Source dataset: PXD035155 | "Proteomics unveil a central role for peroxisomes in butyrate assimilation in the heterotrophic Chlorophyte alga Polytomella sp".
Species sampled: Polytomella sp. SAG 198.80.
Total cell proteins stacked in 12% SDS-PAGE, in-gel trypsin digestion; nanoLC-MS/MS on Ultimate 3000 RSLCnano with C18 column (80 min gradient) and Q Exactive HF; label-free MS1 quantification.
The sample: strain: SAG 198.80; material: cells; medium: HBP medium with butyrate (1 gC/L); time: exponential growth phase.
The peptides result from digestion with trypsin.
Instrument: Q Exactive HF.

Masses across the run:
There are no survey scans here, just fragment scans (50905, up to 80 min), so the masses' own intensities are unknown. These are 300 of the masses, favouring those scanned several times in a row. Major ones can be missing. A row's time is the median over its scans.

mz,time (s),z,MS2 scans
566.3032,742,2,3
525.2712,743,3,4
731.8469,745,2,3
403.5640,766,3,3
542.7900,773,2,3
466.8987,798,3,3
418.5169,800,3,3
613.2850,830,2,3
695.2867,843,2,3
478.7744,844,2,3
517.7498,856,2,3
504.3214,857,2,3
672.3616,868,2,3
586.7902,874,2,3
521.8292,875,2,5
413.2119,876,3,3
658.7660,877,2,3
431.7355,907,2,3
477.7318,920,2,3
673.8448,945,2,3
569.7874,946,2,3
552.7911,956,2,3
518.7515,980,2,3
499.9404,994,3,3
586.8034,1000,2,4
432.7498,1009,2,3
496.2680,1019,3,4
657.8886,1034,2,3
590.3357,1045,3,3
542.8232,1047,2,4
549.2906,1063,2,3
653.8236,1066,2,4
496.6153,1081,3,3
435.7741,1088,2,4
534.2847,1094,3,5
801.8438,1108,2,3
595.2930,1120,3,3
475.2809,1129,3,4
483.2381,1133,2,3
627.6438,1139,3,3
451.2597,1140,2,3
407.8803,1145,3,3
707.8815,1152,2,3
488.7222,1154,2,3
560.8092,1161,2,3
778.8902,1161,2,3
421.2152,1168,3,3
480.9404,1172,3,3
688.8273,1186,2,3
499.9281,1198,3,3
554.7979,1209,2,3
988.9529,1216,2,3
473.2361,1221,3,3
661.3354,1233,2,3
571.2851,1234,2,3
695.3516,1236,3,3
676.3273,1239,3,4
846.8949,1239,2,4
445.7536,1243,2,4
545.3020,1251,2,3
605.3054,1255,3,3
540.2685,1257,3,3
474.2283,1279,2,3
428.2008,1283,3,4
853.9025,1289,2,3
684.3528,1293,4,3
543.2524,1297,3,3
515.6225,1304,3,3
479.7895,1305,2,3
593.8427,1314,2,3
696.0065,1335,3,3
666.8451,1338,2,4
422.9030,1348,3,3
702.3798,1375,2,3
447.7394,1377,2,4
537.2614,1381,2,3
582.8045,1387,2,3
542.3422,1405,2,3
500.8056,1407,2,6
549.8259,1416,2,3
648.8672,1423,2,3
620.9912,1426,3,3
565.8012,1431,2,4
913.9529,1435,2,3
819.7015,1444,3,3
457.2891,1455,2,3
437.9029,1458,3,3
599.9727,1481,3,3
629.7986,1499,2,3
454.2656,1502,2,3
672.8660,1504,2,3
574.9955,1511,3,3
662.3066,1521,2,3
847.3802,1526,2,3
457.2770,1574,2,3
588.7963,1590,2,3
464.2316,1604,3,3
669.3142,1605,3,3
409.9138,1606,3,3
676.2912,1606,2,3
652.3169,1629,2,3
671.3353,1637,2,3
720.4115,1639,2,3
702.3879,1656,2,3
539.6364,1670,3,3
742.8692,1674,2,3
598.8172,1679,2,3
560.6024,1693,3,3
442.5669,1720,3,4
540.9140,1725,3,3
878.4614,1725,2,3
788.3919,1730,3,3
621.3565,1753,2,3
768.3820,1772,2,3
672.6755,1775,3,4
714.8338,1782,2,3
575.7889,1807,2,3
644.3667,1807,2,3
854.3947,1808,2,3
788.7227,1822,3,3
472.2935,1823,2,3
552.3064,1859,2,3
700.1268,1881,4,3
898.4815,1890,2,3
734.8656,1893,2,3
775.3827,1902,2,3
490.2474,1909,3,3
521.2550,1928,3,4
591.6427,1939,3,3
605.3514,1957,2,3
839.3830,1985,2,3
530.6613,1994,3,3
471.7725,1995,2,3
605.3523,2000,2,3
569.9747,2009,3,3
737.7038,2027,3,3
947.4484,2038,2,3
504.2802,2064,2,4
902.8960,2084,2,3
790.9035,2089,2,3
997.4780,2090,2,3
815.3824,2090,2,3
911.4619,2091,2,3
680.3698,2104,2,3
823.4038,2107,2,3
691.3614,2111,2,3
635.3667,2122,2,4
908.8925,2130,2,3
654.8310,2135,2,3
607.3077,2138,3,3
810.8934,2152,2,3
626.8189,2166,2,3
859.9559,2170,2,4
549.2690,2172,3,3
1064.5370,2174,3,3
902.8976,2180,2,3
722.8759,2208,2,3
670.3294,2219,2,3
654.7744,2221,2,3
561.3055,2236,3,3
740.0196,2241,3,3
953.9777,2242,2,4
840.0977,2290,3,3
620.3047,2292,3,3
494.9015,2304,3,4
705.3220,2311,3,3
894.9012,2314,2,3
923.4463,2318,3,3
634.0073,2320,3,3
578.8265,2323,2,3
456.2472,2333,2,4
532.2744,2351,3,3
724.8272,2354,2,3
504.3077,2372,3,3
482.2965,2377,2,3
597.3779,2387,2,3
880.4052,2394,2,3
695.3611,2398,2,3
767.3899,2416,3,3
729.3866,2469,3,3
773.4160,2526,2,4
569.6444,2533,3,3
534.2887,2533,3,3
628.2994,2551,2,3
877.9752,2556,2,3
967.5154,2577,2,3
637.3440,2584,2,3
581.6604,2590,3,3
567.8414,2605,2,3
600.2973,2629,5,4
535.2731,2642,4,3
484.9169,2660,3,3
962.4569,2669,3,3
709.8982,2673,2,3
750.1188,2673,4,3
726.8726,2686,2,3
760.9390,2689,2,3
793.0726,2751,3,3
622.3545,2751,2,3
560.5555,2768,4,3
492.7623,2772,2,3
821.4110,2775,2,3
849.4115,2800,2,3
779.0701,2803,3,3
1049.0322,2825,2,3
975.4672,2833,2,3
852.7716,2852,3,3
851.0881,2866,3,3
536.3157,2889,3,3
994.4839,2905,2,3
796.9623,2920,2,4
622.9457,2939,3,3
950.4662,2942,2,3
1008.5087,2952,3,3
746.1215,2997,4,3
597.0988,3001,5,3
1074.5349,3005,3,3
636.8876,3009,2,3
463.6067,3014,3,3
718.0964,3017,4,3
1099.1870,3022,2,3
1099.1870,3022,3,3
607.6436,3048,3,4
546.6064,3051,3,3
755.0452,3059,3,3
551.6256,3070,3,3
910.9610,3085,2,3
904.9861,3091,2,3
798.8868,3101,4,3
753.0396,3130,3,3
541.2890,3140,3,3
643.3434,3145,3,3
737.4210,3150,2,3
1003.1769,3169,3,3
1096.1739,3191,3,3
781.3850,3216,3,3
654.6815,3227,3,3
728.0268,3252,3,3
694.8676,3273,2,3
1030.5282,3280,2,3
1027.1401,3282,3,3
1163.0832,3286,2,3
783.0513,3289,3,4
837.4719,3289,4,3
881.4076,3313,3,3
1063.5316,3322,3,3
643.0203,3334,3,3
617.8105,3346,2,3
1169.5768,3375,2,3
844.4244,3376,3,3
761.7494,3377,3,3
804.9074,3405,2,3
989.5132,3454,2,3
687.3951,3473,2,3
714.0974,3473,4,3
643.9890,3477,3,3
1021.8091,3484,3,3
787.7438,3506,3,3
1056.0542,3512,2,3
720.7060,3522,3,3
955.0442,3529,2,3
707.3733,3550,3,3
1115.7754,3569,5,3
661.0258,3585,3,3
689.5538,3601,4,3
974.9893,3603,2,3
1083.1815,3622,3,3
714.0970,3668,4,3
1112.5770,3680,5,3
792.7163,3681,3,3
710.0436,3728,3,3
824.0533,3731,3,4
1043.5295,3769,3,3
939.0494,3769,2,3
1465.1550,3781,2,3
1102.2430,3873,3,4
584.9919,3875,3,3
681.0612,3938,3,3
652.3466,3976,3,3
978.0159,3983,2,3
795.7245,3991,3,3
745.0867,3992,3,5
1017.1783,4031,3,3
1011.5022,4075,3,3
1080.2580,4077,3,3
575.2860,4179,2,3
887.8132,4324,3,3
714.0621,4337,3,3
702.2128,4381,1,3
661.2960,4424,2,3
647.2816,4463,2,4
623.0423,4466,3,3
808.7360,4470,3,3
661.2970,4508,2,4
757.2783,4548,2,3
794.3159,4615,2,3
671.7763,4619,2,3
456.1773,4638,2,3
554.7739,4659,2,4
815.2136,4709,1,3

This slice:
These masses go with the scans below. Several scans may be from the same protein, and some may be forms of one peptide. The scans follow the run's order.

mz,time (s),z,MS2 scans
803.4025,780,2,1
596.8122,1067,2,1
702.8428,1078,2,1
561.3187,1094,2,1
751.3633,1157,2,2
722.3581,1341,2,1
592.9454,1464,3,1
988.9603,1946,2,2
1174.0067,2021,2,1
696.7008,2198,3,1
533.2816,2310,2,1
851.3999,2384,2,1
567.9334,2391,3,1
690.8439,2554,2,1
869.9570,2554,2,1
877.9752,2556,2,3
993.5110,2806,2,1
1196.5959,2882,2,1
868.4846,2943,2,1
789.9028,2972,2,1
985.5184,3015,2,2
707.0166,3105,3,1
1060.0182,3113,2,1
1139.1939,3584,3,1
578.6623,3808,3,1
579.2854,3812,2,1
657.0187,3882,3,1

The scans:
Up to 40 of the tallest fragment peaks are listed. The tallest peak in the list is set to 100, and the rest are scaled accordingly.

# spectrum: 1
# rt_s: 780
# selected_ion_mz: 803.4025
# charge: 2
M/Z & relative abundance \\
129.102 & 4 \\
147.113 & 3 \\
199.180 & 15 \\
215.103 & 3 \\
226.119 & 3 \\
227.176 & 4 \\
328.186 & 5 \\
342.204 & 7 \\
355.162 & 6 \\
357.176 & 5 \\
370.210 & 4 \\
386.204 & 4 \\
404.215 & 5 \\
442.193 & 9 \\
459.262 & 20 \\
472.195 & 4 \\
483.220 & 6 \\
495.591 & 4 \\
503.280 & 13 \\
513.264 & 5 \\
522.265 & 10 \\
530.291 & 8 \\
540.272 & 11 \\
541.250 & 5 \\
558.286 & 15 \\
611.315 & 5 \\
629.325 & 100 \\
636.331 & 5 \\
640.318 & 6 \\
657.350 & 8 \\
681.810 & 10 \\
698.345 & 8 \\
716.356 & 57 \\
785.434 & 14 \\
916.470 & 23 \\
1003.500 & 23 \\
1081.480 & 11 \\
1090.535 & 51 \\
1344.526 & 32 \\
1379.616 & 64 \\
Best candidate: LIDSSSSSLSPQEQK (almost certain, 99%)
Assigned peaks: 147.113 = y1 +K | 404.215 = y3 +EQ | 629.325 = y5 +PQ | 716.356 = y6 +S | 916.470 = y8 +SL | 1003.500 = y9 +S | 1090.535 = y10 +S | 1379.616 = y13 +DSS | 227.176 = b2 +LI | 342.204 = b3 +D | 129.102 = y1-H2O | 386.204 = y3-H2O | 611.315 = y5-H2O | 698.345 = y6-H2O | 681.810 = y13-NH3²⁺ | 199.180 = a2 | 226.119 = int. PQ | 355.162 = int. PQE | 442.193 = int. SPQE | 483.220 = int. PQEQ

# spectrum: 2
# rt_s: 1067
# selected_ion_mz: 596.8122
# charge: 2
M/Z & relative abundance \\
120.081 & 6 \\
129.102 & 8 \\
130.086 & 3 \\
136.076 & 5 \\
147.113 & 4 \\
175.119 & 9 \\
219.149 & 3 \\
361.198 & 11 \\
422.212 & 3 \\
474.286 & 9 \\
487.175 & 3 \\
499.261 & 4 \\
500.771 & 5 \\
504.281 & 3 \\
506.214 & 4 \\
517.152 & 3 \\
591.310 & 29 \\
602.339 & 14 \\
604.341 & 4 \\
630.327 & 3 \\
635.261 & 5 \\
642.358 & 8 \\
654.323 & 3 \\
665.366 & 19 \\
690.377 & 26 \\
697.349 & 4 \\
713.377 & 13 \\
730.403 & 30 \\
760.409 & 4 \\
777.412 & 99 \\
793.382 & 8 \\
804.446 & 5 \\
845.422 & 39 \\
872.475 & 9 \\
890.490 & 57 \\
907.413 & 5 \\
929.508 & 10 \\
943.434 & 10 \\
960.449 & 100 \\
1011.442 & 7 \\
Best candidate: SSQLSVSLSER (almost certain, 99%)
Assigned peaks: 175.119 = y1 +R | 504.281 = y4 +LSE | 591.310 = y5 +S | 690.377 = y6 +V | 777.412 = y7 +S | 890.490 = y8 +L | 872.475 = y8-H2O | 500.771 = y9-H2O²⁺

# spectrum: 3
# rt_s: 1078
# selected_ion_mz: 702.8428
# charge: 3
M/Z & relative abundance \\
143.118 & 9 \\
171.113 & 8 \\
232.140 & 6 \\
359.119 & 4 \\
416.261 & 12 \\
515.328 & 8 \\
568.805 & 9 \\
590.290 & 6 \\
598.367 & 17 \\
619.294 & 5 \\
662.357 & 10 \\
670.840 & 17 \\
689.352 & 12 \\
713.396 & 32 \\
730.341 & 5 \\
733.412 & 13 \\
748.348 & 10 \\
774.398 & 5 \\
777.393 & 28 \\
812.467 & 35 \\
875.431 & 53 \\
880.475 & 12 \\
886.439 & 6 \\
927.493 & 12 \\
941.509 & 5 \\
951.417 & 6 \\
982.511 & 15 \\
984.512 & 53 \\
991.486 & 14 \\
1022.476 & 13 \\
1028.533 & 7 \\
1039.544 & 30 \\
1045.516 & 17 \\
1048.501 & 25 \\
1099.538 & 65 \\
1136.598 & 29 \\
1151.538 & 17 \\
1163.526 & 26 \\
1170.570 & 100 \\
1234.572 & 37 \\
Best candidate: unknown

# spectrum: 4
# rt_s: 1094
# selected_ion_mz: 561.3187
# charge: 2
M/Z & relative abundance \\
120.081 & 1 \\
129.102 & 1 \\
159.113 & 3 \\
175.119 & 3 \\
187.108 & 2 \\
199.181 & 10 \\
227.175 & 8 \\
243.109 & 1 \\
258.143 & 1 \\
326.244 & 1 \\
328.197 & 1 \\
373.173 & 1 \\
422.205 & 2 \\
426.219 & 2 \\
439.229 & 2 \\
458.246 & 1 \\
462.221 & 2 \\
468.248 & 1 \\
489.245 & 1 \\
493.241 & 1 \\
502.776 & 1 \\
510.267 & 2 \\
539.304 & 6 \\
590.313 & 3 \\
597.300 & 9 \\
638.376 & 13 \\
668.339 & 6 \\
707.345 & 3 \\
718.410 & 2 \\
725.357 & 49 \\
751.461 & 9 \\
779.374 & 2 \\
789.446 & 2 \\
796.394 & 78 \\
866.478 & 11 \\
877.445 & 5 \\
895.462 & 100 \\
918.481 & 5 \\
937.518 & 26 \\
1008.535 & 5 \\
Best candidate: AIADIVINHR (highly likely, 90%)
Assigned peaks: 175.119 = y1 +R | 426.219 = y3 +NH | 539.304 = y4 +I | 638.376 = y5 +V | 751.461 = y6 +I | 866.478 = y7 +D | 937.518 = y8 +A

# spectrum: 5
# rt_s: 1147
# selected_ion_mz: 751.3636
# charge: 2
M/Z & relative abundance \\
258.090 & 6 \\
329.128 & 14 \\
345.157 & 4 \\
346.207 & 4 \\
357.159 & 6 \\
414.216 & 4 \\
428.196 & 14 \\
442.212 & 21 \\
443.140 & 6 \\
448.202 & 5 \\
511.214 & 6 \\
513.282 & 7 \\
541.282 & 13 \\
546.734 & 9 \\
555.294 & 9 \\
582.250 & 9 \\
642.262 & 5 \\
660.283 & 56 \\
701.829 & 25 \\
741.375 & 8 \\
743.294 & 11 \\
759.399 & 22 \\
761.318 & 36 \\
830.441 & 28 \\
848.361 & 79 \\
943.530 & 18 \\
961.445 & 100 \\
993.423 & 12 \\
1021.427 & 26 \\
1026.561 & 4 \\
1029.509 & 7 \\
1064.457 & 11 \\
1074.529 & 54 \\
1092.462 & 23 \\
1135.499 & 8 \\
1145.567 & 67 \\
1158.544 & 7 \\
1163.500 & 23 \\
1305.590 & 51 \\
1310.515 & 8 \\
Best candidate: VPC[Carbamidomethyl]AIISTPDDDAK (almost certain, 99%)
Assigned peaks: 448.202 = y4 | 660.283 = y6 +PD | 848.361 = y8 +ST | 961.445 = y9 +I | 1074.529 = y10 +I | 1145.567 = y11 +A | 1305.590 = y12 +C[Carbamidomethyl] | 701.829 = y13²⁺ +P | 357.159 = b3 +VPC[Carbamidomethyl] | 428.196 = b4 +A | 541.282 = b5 +I | 513.282 = a5 | 258.090 = int. PC[Carbamidomethyl] | 329.128 = int. PC[Carbamidomethyl]A | 345.157 = int. C[Carbamidomethyl]AI | 442.212 = int. PC[Carbamidomethyl]AI | 443.140 = int. PDDD | 555.294 = int. PC[Carbamidomethyl]AII

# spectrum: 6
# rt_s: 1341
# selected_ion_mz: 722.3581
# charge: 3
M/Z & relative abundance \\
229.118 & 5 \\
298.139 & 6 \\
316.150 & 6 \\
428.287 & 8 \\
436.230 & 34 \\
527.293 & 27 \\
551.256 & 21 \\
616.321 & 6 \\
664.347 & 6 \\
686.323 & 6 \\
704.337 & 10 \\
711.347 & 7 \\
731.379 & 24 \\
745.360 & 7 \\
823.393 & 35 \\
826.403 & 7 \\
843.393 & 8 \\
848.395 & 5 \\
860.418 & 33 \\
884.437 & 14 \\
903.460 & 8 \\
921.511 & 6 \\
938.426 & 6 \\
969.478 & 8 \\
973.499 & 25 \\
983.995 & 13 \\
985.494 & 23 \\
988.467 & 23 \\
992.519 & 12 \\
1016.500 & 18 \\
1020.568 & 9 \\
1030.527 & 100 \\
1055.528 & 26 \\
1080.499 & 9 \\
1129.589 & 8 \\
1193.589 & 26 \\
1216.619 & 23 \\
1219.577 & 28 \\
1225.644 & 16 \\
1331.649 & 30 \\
Best candidate: VTPDQQYIYATGYHPPSAR with an M+1 precursor (highly likely, 85%)
Assigned peaks: 527.293 = y5 | 664.347 = y6 +H | 884.437 = y8 +GY | 985.494 = y9 +T | 1219.577 = y11 +YA

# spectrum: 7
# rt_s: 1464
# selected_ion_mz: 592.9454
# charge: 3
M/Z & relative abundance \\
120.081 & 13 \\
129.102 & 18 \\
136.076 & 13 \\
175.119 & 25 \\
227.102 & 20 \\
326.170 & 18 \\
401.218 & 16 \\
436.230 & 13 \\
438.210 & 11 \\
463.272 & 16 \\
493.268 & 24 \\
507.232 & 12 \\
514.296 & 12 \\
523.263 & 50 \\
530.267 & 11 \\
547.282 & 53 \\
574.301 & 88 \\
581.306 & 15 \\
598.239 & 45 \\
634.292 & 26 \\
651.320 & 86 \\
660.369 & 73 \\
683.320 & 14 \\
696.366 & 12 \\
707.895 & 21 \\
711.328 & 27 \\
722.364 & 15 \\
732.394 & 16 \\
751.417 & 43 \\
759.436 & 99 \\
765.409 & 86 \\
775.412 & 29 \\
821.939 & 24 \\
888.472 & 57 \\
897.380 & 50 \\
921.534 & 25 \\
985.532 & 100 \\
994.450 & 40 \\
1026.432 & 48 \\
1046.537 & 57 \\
Best candidate: SHGGVC[Carbamidomethyl]IADEVQSGFGR with an M+1 precursor (almost certain, 99%)
Assigned peaks: 175.119 = y1 +R | 436.230 = y4 +GFG | 523.263 = y5 +S | 651.320 = y6 +Q | 994.450 = y9 +DEV | 438.210 = b5 | 598.239 = b6 +C[Carbamidomethyl] | 711.328 = b7 +I | 897.380 = b9 +AD | 1026.432 = b10 +E | 634.292 = y6-NH3 | 120.081 = immonium F

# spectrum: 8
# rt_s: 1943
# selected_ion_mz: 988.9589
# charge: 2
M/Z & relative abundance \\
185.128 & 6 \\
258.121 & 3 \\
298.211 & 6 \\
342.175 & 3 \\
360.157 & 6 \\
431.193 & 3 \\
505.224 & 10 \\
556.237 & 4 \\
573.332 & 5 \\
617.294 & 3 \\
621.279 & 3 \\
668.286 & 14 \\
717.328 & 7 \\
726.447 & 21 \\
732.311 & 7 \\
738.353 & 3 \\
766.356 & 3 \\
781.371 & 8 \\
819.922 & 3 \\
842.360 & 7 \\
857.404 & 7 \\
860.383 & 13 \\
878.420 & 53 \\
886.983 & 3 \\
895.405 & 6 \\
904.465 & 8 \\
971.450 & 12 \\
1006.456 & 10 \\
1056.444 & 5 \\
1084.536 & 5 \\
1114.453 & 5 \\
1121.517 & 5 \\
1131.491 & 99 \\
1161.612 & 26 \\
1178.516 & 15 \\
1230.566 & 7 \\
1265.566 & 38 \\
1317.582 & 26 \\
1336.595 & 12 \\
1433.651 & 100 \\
Best candidate: LAIMDPASGDQPLYNEDK (highly likely, 90%)
Assigned peaks: 505.224 = y4 | 668.286 = y5 +Y | 781.371 = y6 +L | 878.420 = y7 +P | 1121.517 = y9 +DQ | 1178.516 = y10 +G | 1265.566 = y11 +S | 1336.595 = y12 +A | 1433.651 = y13 +P | 717.328 = y13²⁺ | 185.128 = b2 +LA | 298.211 = b3 +I | 971.450 = b10 | 360.157 = int. IMD | 431.193 = int. AIMD | 556.237 = int. PASGDQ | 617.294 = int. PLYNE

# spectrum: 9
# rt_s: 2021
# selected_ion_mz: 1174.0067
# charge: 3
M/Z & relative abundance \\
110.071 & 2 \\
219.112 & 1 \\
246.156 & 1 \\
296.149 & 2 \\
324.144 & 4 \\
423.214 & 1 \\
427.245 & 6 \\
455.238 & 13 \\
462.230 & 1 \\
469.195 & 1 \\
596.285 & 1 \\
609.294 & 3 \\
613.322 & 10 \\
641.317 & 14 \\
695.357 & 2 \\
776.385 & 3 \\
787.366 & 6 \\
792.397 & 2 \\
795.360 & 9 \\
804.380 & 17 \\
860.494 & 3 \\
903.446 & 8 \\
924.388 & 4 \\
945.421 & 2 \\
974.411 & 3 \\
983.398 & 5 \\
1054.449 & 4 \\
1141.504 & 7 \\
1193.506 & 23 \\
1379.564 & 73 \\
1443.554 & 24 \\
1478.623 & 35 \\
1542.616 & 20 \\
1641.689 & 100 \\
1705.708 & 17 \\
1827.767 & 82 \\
Best candidate: no reliable match

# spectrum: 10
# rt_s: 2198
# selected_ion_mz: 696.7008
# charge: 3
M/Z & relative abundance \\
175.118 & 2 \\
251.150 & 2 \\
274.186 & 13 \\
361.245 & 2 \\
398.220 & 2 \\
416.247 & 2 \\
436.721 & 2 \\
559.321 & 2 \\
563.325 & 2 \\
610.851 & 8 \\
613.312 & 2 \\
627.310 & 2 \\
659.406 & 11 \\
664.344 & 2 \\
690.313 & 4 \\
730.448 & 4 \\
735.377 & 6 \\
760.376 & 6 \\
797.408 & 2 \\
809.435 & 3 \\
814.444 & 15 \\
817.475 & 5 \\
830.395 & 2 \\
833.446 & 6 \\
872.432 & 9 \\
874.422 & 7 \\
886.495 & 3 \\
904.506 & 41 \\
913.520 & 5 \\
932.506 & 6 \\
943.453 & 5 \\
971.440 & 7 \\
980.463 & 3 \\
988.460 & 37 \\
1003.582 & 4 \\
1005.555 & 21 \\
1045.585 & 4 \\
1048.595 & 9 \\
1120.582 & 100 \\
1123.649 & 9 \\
Best candidate: LHFNTFGGNPVSSAGGLATLK (almost certain, 99%)
Assigned peaks: 361.245 = y3 +TLK | 659.406 = y7 | 730.448 = y8 +A | 817.475 = y9 +S | 904.506 = y10 +S | 1003.582 = y11 +V | 251.150 = b2 +LH | 398.220 = b3 +F | 613.312 = b5 +NT | 760.376 = b6 +F | 874.422 = b8 +GG | 988.460 = b9 +N | 886.495 = y10-H2O | 971.440 = b9-NH3 | 627.310 = b12-H2O²⁺

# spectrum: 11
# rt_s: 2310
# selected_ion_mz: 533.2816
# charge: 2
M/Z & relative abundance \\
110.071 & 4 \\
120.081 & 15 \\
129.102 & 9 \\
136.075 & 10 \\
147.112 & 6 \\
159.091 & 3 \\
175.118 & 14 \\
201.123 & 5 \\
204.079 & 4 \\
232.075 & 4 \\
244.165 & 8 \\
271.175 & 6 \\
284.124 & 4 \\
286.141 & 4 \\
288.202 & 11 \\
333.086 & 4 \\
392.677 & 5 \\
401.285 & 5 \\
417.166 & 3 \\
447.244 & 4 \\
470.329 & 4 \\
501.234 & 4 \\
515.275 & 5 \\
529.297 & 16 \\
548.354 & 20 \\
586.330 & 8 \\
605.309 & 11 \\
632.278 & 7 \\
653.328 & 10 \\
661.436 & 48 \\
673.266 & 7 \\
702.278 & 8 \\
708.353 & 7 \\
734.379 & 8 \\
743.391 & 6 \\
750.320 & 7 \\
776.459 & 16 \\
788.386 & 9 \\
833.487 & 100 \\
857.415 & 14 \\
Best candidate: AC[Carbamidomethyl]GDLFLLR with an M+1 precursor (almost certain, 99%)
Assigned peaks: 175.118 = y1 +R | 288.202 = y2 +L | 401.285 = y3 +L | 548.354 = y4 +F | 661.436 = y5 +L | 776.459 = y6 +D | 833.487 = y7 +G | 232.075 = b2 +AC[Carbamidomethyl] | 271.175 = y2-NH3 | 204.079 = a2 | 286.141 = int. GDL | 333.086 = int. C[Carbamidomethyl]GD | 120.081 = immonium F

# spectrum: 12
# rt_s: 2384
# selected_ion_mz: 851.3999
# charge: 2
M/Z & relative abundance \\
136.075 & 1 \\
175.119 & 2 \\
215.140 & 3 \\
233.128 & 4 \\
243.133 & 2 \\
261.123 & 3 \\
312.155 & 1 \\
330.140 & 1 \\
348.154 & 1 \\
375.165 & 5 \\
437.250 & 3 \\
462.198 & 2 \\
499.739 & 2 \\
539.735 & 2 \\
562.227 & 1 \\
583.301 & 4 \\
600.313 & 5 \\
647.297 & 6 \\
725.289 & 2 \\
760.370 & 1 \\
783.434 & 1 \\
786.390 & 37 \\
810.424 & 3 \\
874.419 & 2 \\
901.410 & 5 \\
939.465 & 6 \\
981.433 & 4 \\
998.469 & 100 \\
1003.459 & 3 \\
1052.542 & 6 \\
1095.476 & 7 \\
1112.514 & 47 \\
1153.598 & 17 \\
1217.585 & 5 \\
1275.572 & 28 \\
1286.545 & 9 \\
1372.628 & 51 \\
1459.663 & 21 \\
Best candidate: ELSPYNPDWYYVR (almost certain, 99%)
Assigned peaks: 175.119 = y1 +R | 437.250 = y3 +YV | 600.313 = y4 +Y | 786.390 = y5 +W | 901.410 = y6 +D | 998.469 = y7 +P | 499.739 = y7²⁺ | 1112.514 = y8 +N | 1275.572 = y9 +Y | 1372.628 = y10 +P | 1459.663 = y11 +S | 243.133 = b2 +EL | 1095.476 = y8-NH3 | 312.155 = b3-H2O | 215.140 = a2 | 233.128 = int. PY-CO | 261.123 = int. PY | 348.154 = int. SPY | 375.165 = int. PYN | 462.198 = int. SPYN | 562.227 = int. PDWY | 725.289 = int. PDWYY | 136.075 = immonium Y

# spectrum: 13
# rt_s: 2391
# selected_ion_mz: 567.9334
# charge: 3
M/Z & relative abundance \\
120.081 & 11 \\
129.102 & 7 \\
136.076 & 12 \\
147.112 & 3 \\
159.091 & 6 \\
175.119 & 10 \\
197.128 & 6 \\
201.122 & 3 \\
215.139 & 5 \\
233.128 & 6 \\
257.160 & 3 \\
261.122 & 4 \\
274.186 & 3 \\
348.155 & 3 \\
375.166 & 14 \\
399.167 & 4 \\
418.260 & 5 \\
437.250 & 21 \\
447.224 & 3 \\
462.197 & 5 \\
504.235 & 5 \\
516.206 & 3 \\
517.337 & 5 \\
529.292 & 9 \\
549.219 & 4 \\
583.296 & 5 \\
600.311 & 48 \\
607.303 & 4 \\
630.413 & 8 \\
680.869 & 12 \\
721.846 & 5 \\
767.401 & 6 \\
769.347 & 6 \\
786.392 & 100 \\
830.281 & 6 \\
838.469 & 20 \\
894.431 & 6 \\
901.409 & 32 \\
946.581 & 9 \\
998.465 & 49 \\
The same neutral mass as scan 12, in a different charge state and at about the same time. The peaks in common include that scan's y1, y3, y4, y5, y6 and y7.
Best candidate: ELSPYNPDWYYVR (almost certain, 99%)
Assigned peaks: 175.119 = y1 +R | 274.186 = y2 +V | 437.250 = y3 +Y | 600.311 = y4 +Y | 786.392 = y5 +W | 901.409 = y6 +D | 998.465 = y7 +P | 257.160 = y2-NH3 | 215.139 = a2 | 201.122 = int. LS | 233.128 = int. PY-CO | 261.122 = int. PY | 348.155 = int. SPY | 375.166 = int. PYN | 399.167 = int. PDW | 462.197 = int. SPYN | 136.076 = immonium Y | 159.091 = immonium W

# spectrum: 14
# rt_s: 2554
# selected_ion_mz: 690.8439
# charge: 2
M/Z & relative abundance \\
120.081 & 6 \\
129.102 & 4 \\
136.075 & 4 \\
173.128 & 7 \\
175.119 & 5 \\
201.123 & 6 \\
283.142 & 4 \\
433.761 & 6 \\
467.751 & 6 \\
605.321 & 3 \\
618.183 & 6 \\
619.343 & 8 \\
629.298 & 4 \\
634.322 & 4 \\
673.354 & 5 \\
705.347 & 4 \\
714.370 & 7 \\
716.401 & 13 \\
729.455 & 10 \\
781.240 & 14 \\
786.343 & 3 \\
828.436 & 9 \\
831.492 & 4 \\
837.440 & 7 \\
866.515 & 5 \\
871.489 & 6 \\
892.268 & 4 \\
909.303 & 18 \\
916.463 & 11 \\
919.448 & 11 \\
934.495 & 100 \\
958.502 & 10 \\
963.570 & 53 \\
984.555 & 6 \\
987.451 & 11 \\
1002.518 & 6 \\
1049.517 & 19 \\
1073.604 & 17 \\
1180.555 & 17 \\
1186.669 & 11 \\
Best candidate: SLMDPFATETLR (almost certain, 99%)
Assigned peaks: 175.119 = y1 +R | 619.343 = y5 | 837.440 = y7 +FA | 934.495 = y8 +P | 467.751 = y8²⁺ | 1049.517 = y9 +D | 1180.555 = y10 +M | 201.123 = b2 +SL | 673.354 = y6-NH3 | 173.128 = a2 | 120.081 = immonium F

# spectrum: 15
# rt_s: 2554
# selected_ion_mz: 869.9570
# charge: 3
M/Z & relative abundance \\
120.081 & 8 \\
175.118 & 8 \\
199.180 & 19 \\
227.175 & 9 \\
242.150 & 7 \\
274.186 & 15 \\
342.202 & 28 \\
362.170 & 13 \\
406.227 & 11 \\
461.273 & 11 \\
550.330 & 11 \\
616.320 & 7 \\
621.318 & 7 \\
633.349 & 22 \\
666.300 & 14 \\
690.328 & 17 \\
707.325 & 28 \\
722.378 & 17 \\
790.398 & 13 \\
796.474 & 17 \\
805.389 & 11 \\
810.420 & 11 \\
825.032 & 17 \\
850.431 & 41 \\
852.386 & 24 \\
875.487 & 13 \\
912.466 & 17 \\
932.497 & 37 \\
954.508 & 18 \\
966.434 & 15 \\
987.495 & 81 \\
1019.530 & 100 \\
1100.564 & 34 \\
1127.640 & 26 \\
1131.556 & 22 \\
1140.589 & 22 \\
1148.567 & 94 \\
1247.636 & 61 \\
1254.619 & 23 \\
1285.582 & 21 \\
Best candidate: no reliable match

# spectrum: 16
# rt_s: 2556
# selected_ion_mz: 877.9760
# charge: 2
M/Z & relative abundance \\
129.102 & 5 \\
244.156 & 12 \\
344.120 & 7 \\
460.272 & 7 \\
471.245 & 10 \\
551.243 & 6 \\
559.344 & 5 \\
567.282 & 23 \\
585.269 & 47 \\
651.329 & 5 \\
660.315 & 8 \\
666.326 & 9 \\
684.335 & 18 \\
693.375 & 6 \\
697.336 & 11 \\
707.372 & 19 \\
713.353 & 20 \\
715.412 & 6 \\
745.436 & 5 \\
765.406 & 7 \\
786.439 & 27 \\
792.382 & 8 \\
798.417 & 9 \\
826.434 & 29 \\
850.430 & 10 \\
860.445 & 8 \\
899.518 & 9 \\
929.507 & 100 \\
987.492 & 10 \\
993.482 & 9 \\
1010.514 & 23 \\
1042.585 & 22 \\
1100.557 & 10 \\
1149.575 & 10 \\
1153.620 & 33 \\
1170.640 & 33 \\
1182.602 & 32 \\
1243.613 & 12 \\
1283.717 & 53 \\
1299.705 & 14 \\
Best candidate: NNDKIQLPSWVDVVK (almost certain, 99%)
Assigned peaks: 460.272 = y4 | 559.344 = y5 +V | 745.436 = y6 +W | 929.507 = y8 +PS | 1042.585 = y9 +L | 1170.640 = y10 +Q | 1283.717 = y11 +I | 344.120 = b3 +NND | 713.353 = b6 +KIQ | 826.434 = b7 +L | 1010.514 = b9 +PS | 129.102 = y1-H2O | 1153.620 = y10-NH3 | 567.282 = b5-H2O | 993.482 = b9-NH3 | 697.336 = b12-NH3²⁺ | 684.335 = int. PSWVDV

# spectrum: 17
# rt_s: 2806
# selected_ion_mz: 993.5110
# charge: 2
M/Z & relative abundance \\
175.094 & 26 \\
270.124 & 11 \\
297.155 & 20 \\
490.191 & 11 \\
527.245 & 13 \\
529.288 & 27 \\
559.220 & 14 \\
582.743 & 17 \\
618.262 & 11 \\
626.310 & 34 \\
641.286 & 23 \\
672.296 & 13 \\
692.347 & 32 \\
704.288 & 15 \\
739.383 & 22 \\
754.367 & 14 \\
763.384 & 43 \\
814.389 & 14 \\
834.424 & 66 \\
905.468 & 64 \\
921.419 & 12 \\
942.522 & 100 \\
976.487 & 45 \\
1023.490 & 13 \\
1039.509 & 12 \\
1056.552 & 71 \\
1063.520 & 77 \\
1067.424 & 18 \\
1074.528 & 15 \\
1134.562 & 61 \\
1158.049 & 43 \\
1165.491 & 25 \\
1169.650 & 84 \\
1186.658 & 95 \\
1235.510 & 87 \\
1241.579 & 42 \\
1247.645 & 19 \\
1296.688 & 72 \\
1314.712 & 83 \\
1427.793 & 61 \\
Best candidate: M[Oxidation]DPAQIQN[Deamidated]DIQTAVALLK (less likely, 35%)
Assigned peaks: 1186.658 = y11 | 1314.712 = y12 +Q | 1427.793 = y13 +I | 559.220 = b5 | 672.296 = b6 +I | 1296.688 = y12-H2O | 297.155 = int. PAQ

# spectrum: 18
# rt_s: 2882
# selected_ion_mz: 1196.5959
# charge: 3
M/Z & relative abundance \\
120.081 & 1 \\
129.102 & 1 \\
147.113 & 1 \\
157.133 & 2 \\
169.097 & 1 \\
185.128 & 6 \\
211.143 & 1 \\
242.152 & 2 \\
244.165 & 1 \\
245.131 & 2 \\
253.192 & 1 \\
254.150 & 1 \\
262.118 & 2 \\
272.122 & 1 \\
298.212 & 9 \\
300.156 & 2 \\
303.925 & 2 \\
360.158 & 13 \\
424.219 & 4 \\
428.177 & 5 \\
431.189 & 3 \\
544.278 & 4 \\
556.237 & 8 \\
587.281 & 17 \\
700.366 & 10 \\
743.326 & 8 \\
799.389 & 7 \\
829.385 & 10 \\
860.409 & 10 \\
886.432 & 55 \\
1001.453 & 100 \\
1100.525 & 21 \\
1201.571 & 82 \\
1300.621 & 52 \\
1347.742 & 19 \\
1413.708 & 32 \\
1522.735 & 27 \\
Best candidate: LAIMDPASGDQPLYNEDKTIIVTVN[Deamidated]GEIYNYK with an M+2 precursor (highly likely, 90%)
Assigned peaks: 147.113 = y1 +K | 424.219 = y3 +NY | 587.281 = y4 +Y | 700.366 = y5 +I | 886.432 = y7 +GE | 1001.453 = y8 +N[Deamidated] | 1100.525 = y9 +V | 1201.571 = y10 +T | 1413.708 = y12 +IV | 185.128 = b2 +LA | 298.212 = b3 +I | 544.278 = b5 +MD | 129.102 = y1-H2O | 157.133 = a2 | 169.097 = int. PA | 211.143 = int. PL | 245.131 = int. IM | 272.122 = int. VN[Deamidated]G | 300.156 = int. GEI | 360.158 = int. IMD | 428.177 = int. PASGD | 556.237 = int. PASGDQ

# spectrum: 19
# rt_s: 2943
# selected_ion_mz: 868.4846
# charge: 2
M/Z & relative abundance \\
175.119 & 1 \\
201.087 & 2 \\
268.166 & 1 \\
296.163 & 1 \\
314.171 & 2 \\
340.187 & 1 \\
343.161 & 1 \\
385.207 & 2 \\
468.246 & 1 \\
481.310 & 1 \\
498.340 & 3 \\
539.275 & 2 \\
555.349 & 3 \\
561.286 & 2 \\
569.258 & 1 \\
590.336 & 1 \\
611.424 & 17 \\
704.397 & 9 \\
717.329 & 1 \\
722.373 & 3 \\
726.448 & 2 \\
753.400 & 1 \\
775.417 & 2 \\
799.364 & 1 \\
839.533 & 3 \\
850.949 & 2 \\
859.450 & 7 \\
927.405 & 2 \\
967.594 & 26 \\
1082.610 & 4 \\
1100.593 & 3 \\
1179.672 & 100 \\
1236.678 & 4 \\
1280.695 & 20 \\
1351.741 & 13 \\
Best candidate: EALAATPDGALDLPLIR (almost certain, 98%)
Assigned peaks: 175.119 = y1 +R | 498.340 = y4 +PLI | 611.424 = y5 +L | 726.448 = y6 +D | 839.533 = y7 +L | 967.594 = y9 +GA | 1082.610 = y10 +D | 1179.672 = y11 +P | 590.336 = y11²⁺ | 1351.741 = y13 +AT | 201.087 = b2 +EA | 314.171 = b3 +L | 385.207 = b4 +A | 481.310 = y4-NH3 | 296.163 = b3-H2O | 539.275 = b6-H2O | 569.258 = int. PDGALD

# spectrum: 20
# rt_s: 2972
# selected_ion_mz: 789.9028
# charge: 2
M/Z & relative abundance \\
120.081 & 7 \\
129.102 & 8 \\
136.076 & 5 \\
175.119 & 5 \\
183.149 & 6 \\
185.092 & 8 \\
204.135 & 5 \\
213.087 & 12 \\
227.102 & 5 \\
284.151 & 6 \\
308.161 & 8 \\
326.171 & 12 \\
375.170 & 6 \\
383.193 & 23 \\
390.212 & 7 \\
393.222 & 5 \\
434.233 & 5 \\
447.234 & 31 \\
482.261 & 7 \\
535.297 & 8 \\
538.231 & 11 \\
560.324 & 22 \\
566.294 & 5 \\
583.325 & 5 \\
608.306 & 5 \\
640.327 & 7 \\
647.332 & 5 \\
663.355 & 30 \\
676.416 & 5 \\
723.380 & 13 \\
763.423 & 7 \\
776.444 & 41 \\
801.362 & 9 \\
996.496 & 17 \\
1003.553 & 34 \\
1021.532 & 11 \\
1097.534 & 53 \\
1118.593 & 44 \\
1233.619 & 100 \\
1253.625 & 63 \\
Best candidate: DPIGVTC[Carbamidomethyl]LYIGWGK (almost certain, 99%)
Assigned peaks: 204.135 = y2 +GK | 390.212 = y3 +W | 447.234 = y4 +G | 560.324 = y5 +I | 723.380 = y6 +Y | 996.496 = y8 +C[Carbamidomethyl]L | 1097.534 = y9 +T | 1253.625 = y11 +GV | 213.087 = b2 +DP | 326.171 = b3 +I | 383.193 = b4 +G | 482.261 = b5 +V | 129.102 = y1-H2O | 308.161 = b3-H2O | 185.092 = a2 | 375.170 = int. TC[Carbamidomethyl]L | 538.231 = int. TC[Carbamidomethyl]LY | 136.076 = immonium Y

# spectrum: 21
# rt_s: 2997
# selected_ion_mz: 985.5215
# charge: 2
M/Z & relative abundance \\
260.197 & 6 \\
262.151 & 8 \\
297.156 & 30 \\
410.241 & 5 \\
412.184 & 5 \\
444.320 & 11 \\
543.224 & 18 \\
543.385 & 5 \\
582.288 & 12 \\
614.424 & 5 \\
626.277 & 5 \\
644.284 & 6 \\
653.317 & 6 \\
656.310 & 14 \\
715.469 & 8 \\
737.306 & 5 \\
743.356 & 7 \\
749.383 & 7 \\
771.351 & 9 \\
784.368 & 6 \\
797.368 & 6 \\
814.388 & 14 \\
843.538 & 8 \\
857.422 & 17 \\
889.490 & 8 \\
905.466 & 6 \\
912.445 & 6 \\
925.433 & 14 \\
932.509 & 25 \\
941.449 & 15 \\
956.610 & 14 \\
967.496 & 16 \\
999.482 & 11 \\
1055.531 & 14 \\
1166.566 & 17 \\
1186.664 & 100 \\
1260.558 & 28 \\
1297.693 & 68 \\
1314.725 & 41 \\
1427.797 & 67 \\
Best candidate: MDPAQIQN[Deamidated]DIQTAVALLK (highly likely, 95%)
Assigned peaks: 260.197 = y2 +LK | 444.320 = y4 +AL | 543.385 = y5 +V | 614.424 = y6 +A | 715.469 = y7 +T | 843.538 = y8 +Q | 956.610 = y9 +I | 1186.664 = y11 +N[Deamidated]D | 1314.725 = y12 +Q | 1427.797 = y13 +I | 543.224 = b5 | 656.310 = b6 +I | 784.368 = b7 +Q | 1297.693 = y12-NH3 | 297.156 = int. PAQ | 410.241 = int. PAQI | 412.184 = int. DPAQ

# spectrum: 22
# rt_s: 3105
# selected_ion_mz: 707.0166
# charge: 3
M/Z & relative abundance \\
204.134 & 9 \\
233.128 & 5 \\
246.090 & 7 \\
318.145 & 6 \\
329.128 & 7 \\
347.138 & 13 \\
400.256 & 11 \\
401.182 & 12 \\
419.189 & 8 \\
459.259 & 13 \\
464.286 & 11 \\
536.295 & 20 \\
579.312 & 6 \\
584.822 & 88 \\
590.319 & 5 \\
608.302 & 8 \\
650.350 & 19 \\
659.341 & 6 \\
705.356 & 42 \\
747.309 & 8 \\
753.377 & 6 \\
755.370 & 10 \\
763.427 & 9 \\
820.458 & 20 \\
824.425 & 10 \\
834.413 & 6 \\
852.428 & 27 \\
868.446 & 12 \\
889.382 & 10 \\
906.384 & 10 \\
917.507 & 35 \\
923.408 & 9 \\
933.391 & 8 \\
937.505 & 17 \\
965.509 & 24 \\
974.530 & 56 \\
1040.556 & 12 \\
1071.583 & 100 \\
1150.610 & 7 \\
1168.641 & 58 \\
Best candidate: MNTWPYGTPPGPGIADFIGK (almost certain, 99%)
Assigned peaks: 204.134 = y2 +GK | 464.286 = y4 +FI | 579.312 = y5 +D | 650.350 = y6 +A | 820.458 = y8 +GI | 917.507 = y9 +P | 459.259 = y9²⁺ | 974.530 = y10 +G | 1071.583 = y11 +P | 536.295 = y11²⁺ | 1168.641 = y12 +P | 584.822 = y12²⁺ | 246.090 = b2 +MN | 347.138 = b3 +T | 329.128 = b3-H2O | 933.391 = b8-H2O | 318.145 = int. PYG | 419.189 = int. PYGT

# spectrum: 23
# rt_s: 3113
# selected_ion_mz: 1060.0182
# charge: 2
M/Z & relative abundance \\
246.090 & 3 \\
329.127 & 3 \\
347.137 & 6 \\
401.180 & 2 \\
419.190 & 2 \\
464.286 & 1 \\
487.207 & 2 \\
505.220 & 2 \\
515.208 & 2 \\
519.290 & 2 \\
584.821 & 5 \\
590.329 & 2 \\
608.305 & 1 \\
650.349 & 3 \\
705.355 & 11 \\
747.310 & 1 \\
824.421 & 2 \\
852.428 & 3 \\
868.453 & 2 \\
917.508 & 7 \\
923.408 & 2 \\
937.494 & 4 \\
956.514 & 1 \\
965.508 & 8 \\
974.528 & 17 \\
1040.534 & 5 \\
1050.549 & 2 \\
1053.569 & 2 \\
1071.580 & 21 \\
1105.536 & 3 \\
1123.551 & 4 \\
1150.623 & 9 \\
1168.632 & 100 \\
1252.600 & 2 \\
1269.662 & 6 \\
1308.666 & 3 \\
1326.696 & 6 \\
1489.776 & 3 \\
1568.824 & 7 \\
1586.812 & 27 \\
The same neutral mass as scan 22, at another charge and at about the same time. Recurring here: scan 22's b3, y4, y6, y9, y10, y11, y12 and y12²⁺.
Best candidate: MNTWPYGTPPGPGIADFIGK (almost certain, 99%)
Assigned peaks: 464.286 = y4 | 650.349 = y6 +AD | 917.508 = y9 +PGI | 974.528 = y10 +G | 1071.580 = y11 +P | 1168.632 = y12 +P | 584.821 = y12²⁺ | 1326.696 = y14 +GT | 1489.776 = y15 +Y | 1586.812 = y16 +P | 246.090 = b2 +MN | 347.137 = b3 +T | 956.514 = y10-H2O | 1053.569 = y11-H2O | 1150.623 = y12-H2O | 329.127 = b3-H2O | 515.208 = b4-H2O | 419.190 = int. PYGT | 519.290 = int. PPGPGI

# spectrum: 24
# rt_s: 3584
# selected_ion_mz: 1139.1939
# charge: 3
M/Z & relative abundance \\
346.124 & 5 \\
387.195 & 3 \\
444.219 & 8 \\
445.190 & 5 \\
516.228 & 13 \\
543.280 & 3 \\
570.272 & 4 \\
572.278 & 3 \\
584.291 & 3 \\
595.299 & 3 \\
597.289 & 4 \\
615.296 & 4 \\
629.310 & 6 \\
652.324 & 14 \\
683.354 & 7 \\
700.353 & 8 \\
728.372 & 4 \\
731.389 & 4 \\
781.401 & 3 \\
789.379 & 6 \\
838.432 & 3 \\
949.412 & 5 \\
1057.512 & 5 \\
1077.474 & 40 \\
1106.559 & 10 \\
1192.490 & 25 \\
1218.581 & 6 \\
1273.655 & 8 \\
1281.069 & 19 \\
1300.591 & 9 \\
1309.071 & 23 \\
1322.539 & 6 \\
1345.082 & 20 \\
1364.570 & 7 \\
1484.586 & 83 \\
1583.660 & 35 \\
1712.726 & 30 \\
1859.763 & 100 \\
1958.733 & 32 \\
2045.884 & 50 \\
Best candidate: AVTDEVLAGPFAAQSVFEVYEDQC[Carbamidomethyl]HGFMAAR (almost certain, 99%)
Assigned peaks: 595.299 = y5 | 652.324 = y6 +G | 789.379 = y7 +H | 949.412 = y8 +C[Carbamidomethyl] | 1077.474 = y9 +Q | 1192.490 = y10 +D | 1484.586 = y12 +YE | 1583.660 = y13 +V | 1712.726 = y14 +E | 1859.763 = y15 +F | 2045.884 = y17 +SV | 1309.071 = y23²⁺ | 387.195 = b4 | 516.228 = b5 +E | 615.296 = b6 +V | 728.372 = b7 +L | 1300.591 = y23-NH3²⁺ | 597.289 = b6-H2O | 781.401 = b8-H2O | 838.432 = b9-H2O | 346.124 = int. TDE | 445.190 = int. VTDE

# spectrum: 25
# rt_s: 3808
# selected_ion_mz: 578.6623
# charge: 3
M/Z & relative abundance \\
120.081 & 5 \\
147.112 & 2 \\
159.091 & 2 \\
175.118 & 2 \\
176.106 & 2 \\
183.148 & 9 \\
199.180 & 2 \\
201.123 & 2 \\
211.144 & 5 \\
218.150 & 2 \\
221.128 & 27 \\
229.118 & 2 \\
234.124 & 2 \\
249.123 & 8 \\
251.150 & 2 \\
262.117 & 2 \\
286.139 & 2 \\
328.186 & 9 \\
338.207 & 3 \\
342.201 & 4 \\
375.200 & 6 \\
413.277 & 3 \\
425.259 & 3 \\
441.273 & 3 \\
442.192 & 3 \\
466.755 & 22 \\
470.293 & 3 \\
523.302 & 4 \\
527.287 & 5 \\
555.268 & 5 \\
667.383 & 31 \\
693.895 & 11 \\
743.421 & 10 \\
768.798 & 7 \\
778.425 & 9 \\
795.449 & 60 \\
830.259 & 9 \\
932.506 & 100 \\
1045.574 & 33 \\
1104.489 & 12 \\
Best candidate: TFVDLIIHQIEHLR (almost certain, 99%)
Assigned peaks: 175.118 = y1 +R | 425.259 = y3 +HL | 667.383 = y5 +IE | 795.449 = y6 +Q | 932.506 = y7 +H | 466.755 = y7²⁺ | 1045.574 = y8 +I | 523.302 = y8²⁺ | 693.895 = y11²⁺ +DLI | 743.421 = y12²⁺ +V | 249.123 = b2 +TF | 778.425 = y6-NH3 | 221.128 = a2 | 201.123 = int. DL-CO | 229.118 = int. DL | 251.150 = int. IH | 328.186 = int. VDL | 342.201 = int. DLI | 441.273 = int. VDLI | 120.081 = immonium F

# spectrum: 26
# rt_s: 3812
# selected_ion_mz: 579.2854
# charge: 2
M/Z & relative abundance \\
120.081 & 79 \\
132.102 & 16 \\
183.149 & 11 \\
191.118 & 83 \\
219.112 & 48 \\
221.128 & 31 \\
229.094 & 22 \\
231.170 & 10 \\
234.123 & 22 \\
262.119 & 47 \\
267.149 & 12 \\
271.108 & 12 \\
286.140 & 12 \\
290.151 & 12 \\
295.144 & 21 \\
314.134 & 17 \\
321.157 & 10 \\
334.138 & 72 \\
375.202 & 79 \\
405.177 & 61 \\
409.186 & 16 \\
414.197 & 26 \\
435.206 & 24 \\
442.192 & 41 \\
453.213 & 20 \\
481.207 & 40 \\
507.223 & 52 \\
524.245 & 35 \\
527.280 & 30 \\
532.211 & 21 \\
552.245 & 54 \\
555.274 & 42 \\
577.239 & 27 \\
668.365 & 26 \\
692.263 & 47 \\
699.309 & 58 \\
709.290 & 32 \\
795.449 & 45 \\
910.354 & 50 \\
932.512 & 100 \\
Best candidate: AFADFFNNVL (almost certain, 99%)
Assigned peaks: 132.102 = y1 +L | 231.170 = y2 +V | 219.112 = b2 +AF | 290.151 = b3 +A | 405.177 = b4 +D | 552.245 = b5 +F | 699.309 = b6 +F | 191.118 = a2 | 334.138 = int. FAD | 409.186 = int. FFN | 481.207 = int. FADF | 120.081 = immonium F

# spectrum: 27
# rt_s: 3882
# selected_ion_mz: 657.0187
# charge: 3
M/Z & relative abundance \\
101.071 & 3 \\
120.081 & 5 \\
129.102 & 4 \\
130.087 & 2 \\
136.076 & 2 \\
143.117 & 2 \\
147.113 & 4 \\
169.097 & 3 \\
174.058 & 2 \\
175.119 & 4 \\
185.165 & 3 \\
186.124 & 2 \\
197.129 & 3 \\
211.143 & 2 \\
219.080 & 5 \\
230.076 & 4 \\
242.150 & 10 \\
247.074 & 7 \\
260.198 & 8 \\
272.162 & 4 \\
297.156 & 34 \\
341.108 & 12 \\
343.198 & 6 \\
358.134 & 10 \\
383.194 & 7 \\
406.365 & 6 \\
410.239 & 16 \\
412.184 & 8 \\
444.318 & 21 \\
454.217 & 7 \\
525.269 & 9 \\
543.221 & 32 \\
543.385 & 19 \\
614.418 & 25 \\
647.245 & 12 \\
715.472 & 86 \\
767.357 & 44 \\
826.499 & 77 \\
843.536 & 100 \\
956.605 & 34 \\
Against scan 21, this peptide measures about 0.99 Da lighter. Recurring here: that scan's b5, y2, y4, y5, y6, y7, y8 and y9.
Best candidate: MDPAQIQNDIQTAVALLK (almost certain, 99%)
Assigned peaks: 147.113 = y1 +K | 260.198 = y2 +L | 444.318 = y4 +AL | 543.385 = y5 +V | 614.418 = y6 +A | 715.472 = y7 +T | 843.536 = y8 +Q | 956.605 = y9 +I | 247.074 = b2 +MD | 543.221 = b5 +PAQ | 129.102 = y1-H2O | 130.087 = y1-NH3 | 826.499 = y8-NH3 | 219.080 = a2 | 169.097 = int. PA | 230.076 = int. ND | 242.150 = int. QI | 272.162 = int. TAV | 297.156 = int. PAQ | 343.198 = int. IQT | 358.134 = int. QND | 410.239 = int. PAQI | 412.184 = int. DPAQ | 101.071 = immonium Q

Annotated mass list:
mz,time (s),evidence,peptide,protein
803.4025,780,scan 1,LIDSSSSSLSPQEQK,SET domain-containing protein (A0A7S0YJP3)
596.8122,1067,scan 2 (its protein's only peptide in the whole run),SSQLSVSLSER,RRM domain-containing protein (A0A7S0YJD3) (rests on one peptide)
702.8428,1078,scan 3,unlabelled,-
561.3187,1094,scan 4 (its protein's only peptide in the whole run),AIADIVINHR,Alpha-amylase (A0A7S0V5S9) (rests on one peptide)
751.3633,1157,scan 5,VPC[Carbamidomethyl]AIISTPDDDAK,Dienelactone hydrolase domain-containing protein (A0A7S0UT84)
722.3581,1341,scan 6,VTPDQQYIYATGYHPPSAR with an M+1 precursor,NUC153 domain-containing protein (A0A7S0V3K7)
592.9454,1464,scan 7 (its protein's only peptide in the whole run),SHGGVC[Carbamidomethyl]IADEVQSGFGR with an M+1 precursor,alanine--glyoxylate transaminase (A0A6U0TKB8) (rests on one peptide)
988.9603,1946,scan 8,LAIMDPASGDQPLYNEDK,Glutamine amidotransferase type-2 domain-containing protein (A0A7S0UXR1)
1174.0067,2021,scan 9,unlabelled,-
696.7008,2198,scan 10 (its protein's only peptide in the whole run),LHFNTFGGNPVSSAGGLATLK,alanine--glyoxylate transaminase (A0A6U0TKB8) (rests on one peptide)
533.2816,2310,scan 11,AC[Carbamidomethyl]GDLFLLR with an M+1 precursor,UTP--glucose-1-phosphate uridylyltransferase (A0A7S0UYF8)
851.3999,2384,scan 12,ELSPYNPDWYYVR,Small ribosomal subunit protein eS19 (A0A7S0UYS0)
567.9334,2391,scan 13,ELSPYNPDWYYVR,Small ribosomal subunit protein eS19 (A0A7S0UYS0)
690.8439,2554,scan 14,SLMDPFATETLR,NUC153 domain-containing protein (A0A7S0V3K7)
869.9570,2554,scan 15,unlabelled,-
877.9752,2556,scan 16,NNDKIQLPSWVDVVK,Small ribosomal subunit protein eS19 (A0A7S0UYS0)
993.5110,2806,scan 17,M[Oxidation]DPAQIQN[Deamidated]DIQTAVALLK (only a guess),"Dienelactone hydrolase domain-containing protein (A0A7S0UT84), if the peptide is right"
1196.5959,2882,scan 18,LAIMDPASGDQPLYNEDKTIIVTVN[Deamidated]GEIYNYK with an M+2 precursor,Glutamine amidotransferase type-2 domain-containing protein (A0A7S0UXR1)
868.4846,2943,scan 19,EALAATPDGALDLPLIR,UTP--glucose-1-phosphate uridylyltransferase (A0A7S0UYF8)
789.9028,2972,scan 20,DPIGVTC[Carbamidomethyl]LYIGWGK,Glutamine amidotransferase type-2 domain-containing protein (A0A7S0UXR1)
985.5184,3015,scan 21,MDPAQIQN[Deamidated]DIQTAVALLK,Dienelactone hydrolase domain-containing protein (A0A7S0UT84)
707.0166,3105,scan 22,MNTWPYGTPPGPGIADFIGK,Dienelactone hydrolase domain-containing protein (A0A7S0UT84)
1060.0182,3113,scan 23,MNTWPYGTPPGPGIADFIGK,Dienelactone hydrolase domain-containing protein (A0A7S0UT84)
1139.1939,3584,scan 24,AVTDEVLAGPFAAQSVFEVYEDQC[Carbamidomethyl]HGFMAAR,Dienelactone hydrolase domain-containing protein (A0A7S0UT84)
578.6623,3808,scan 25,TFVDLIIHQIEHLR,UTP--glucose-1-phosphate uridylyltransferase (A0A7S0UYF8)
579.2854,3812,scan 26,AFADFFNNVL,Dienelactone hydrolase domain-containing protein (A0A7S0UT84)
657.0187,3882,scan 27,MDPAQIQNDIQTAVALLK,Dienelactone hydrolase domain-containing protein (A0A7S0UT84)

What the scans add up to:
- Scans 5, 21, 22, 23, 24, 26 and 27: 5 peptides of Dienelactone hydrolase domain-containing protein (PPAR00522_LOCUS7713, A0A7S0UT84, Polytomella parva). These scans cover residues 85-122, 175-219 and 237-246 of its 246 residues. Scan 17 may belong here too.
- Scans 6 and 14: 2 peptides of NUC153 domain-containing protein (PPAR00522_LOCUS14246, A0A7S0V3K7, Polytomella parva). These scans cover residues 61-79 and 417-428 of its 513 residues.
- Scans 7 and 10: 2 peptides of alanine--glyoxylate transaminase (PPAR00522_LOCUS1569, A0A6U0TKB8, Polytomella parva). These scans cover residues 318-334 and 381-401 of its 512 residues.
- Scans 8, 18 and 20: 3 peptides of Glutamine amidotransferase type-2 domain-containing protein (PPAR00522_LOCUS8128, A0A7S0UXR1, Polytomella parva). These scans cover residues 51-82 and 142-155 of its 203 residues.
- Scans 11, 19 and 25: 3 peptides of UTP--glucose-1-phosphate uridylyltransferase (PPAR00522_LOCUS8569, A0A7S0UYF8, Polytomella parva). These scans cover residues 103-116, 303-319 and 366-374 of its 514 residues.
- Scans 12, 13 and 16: 2 peptides of Small ribosomal subunit protein eS19 (PPAR00522_LOCUS6168, A0A7S0UYS0, Polytomella parva). These scans cover residues 27-41 and 47-59 of its 142 residues.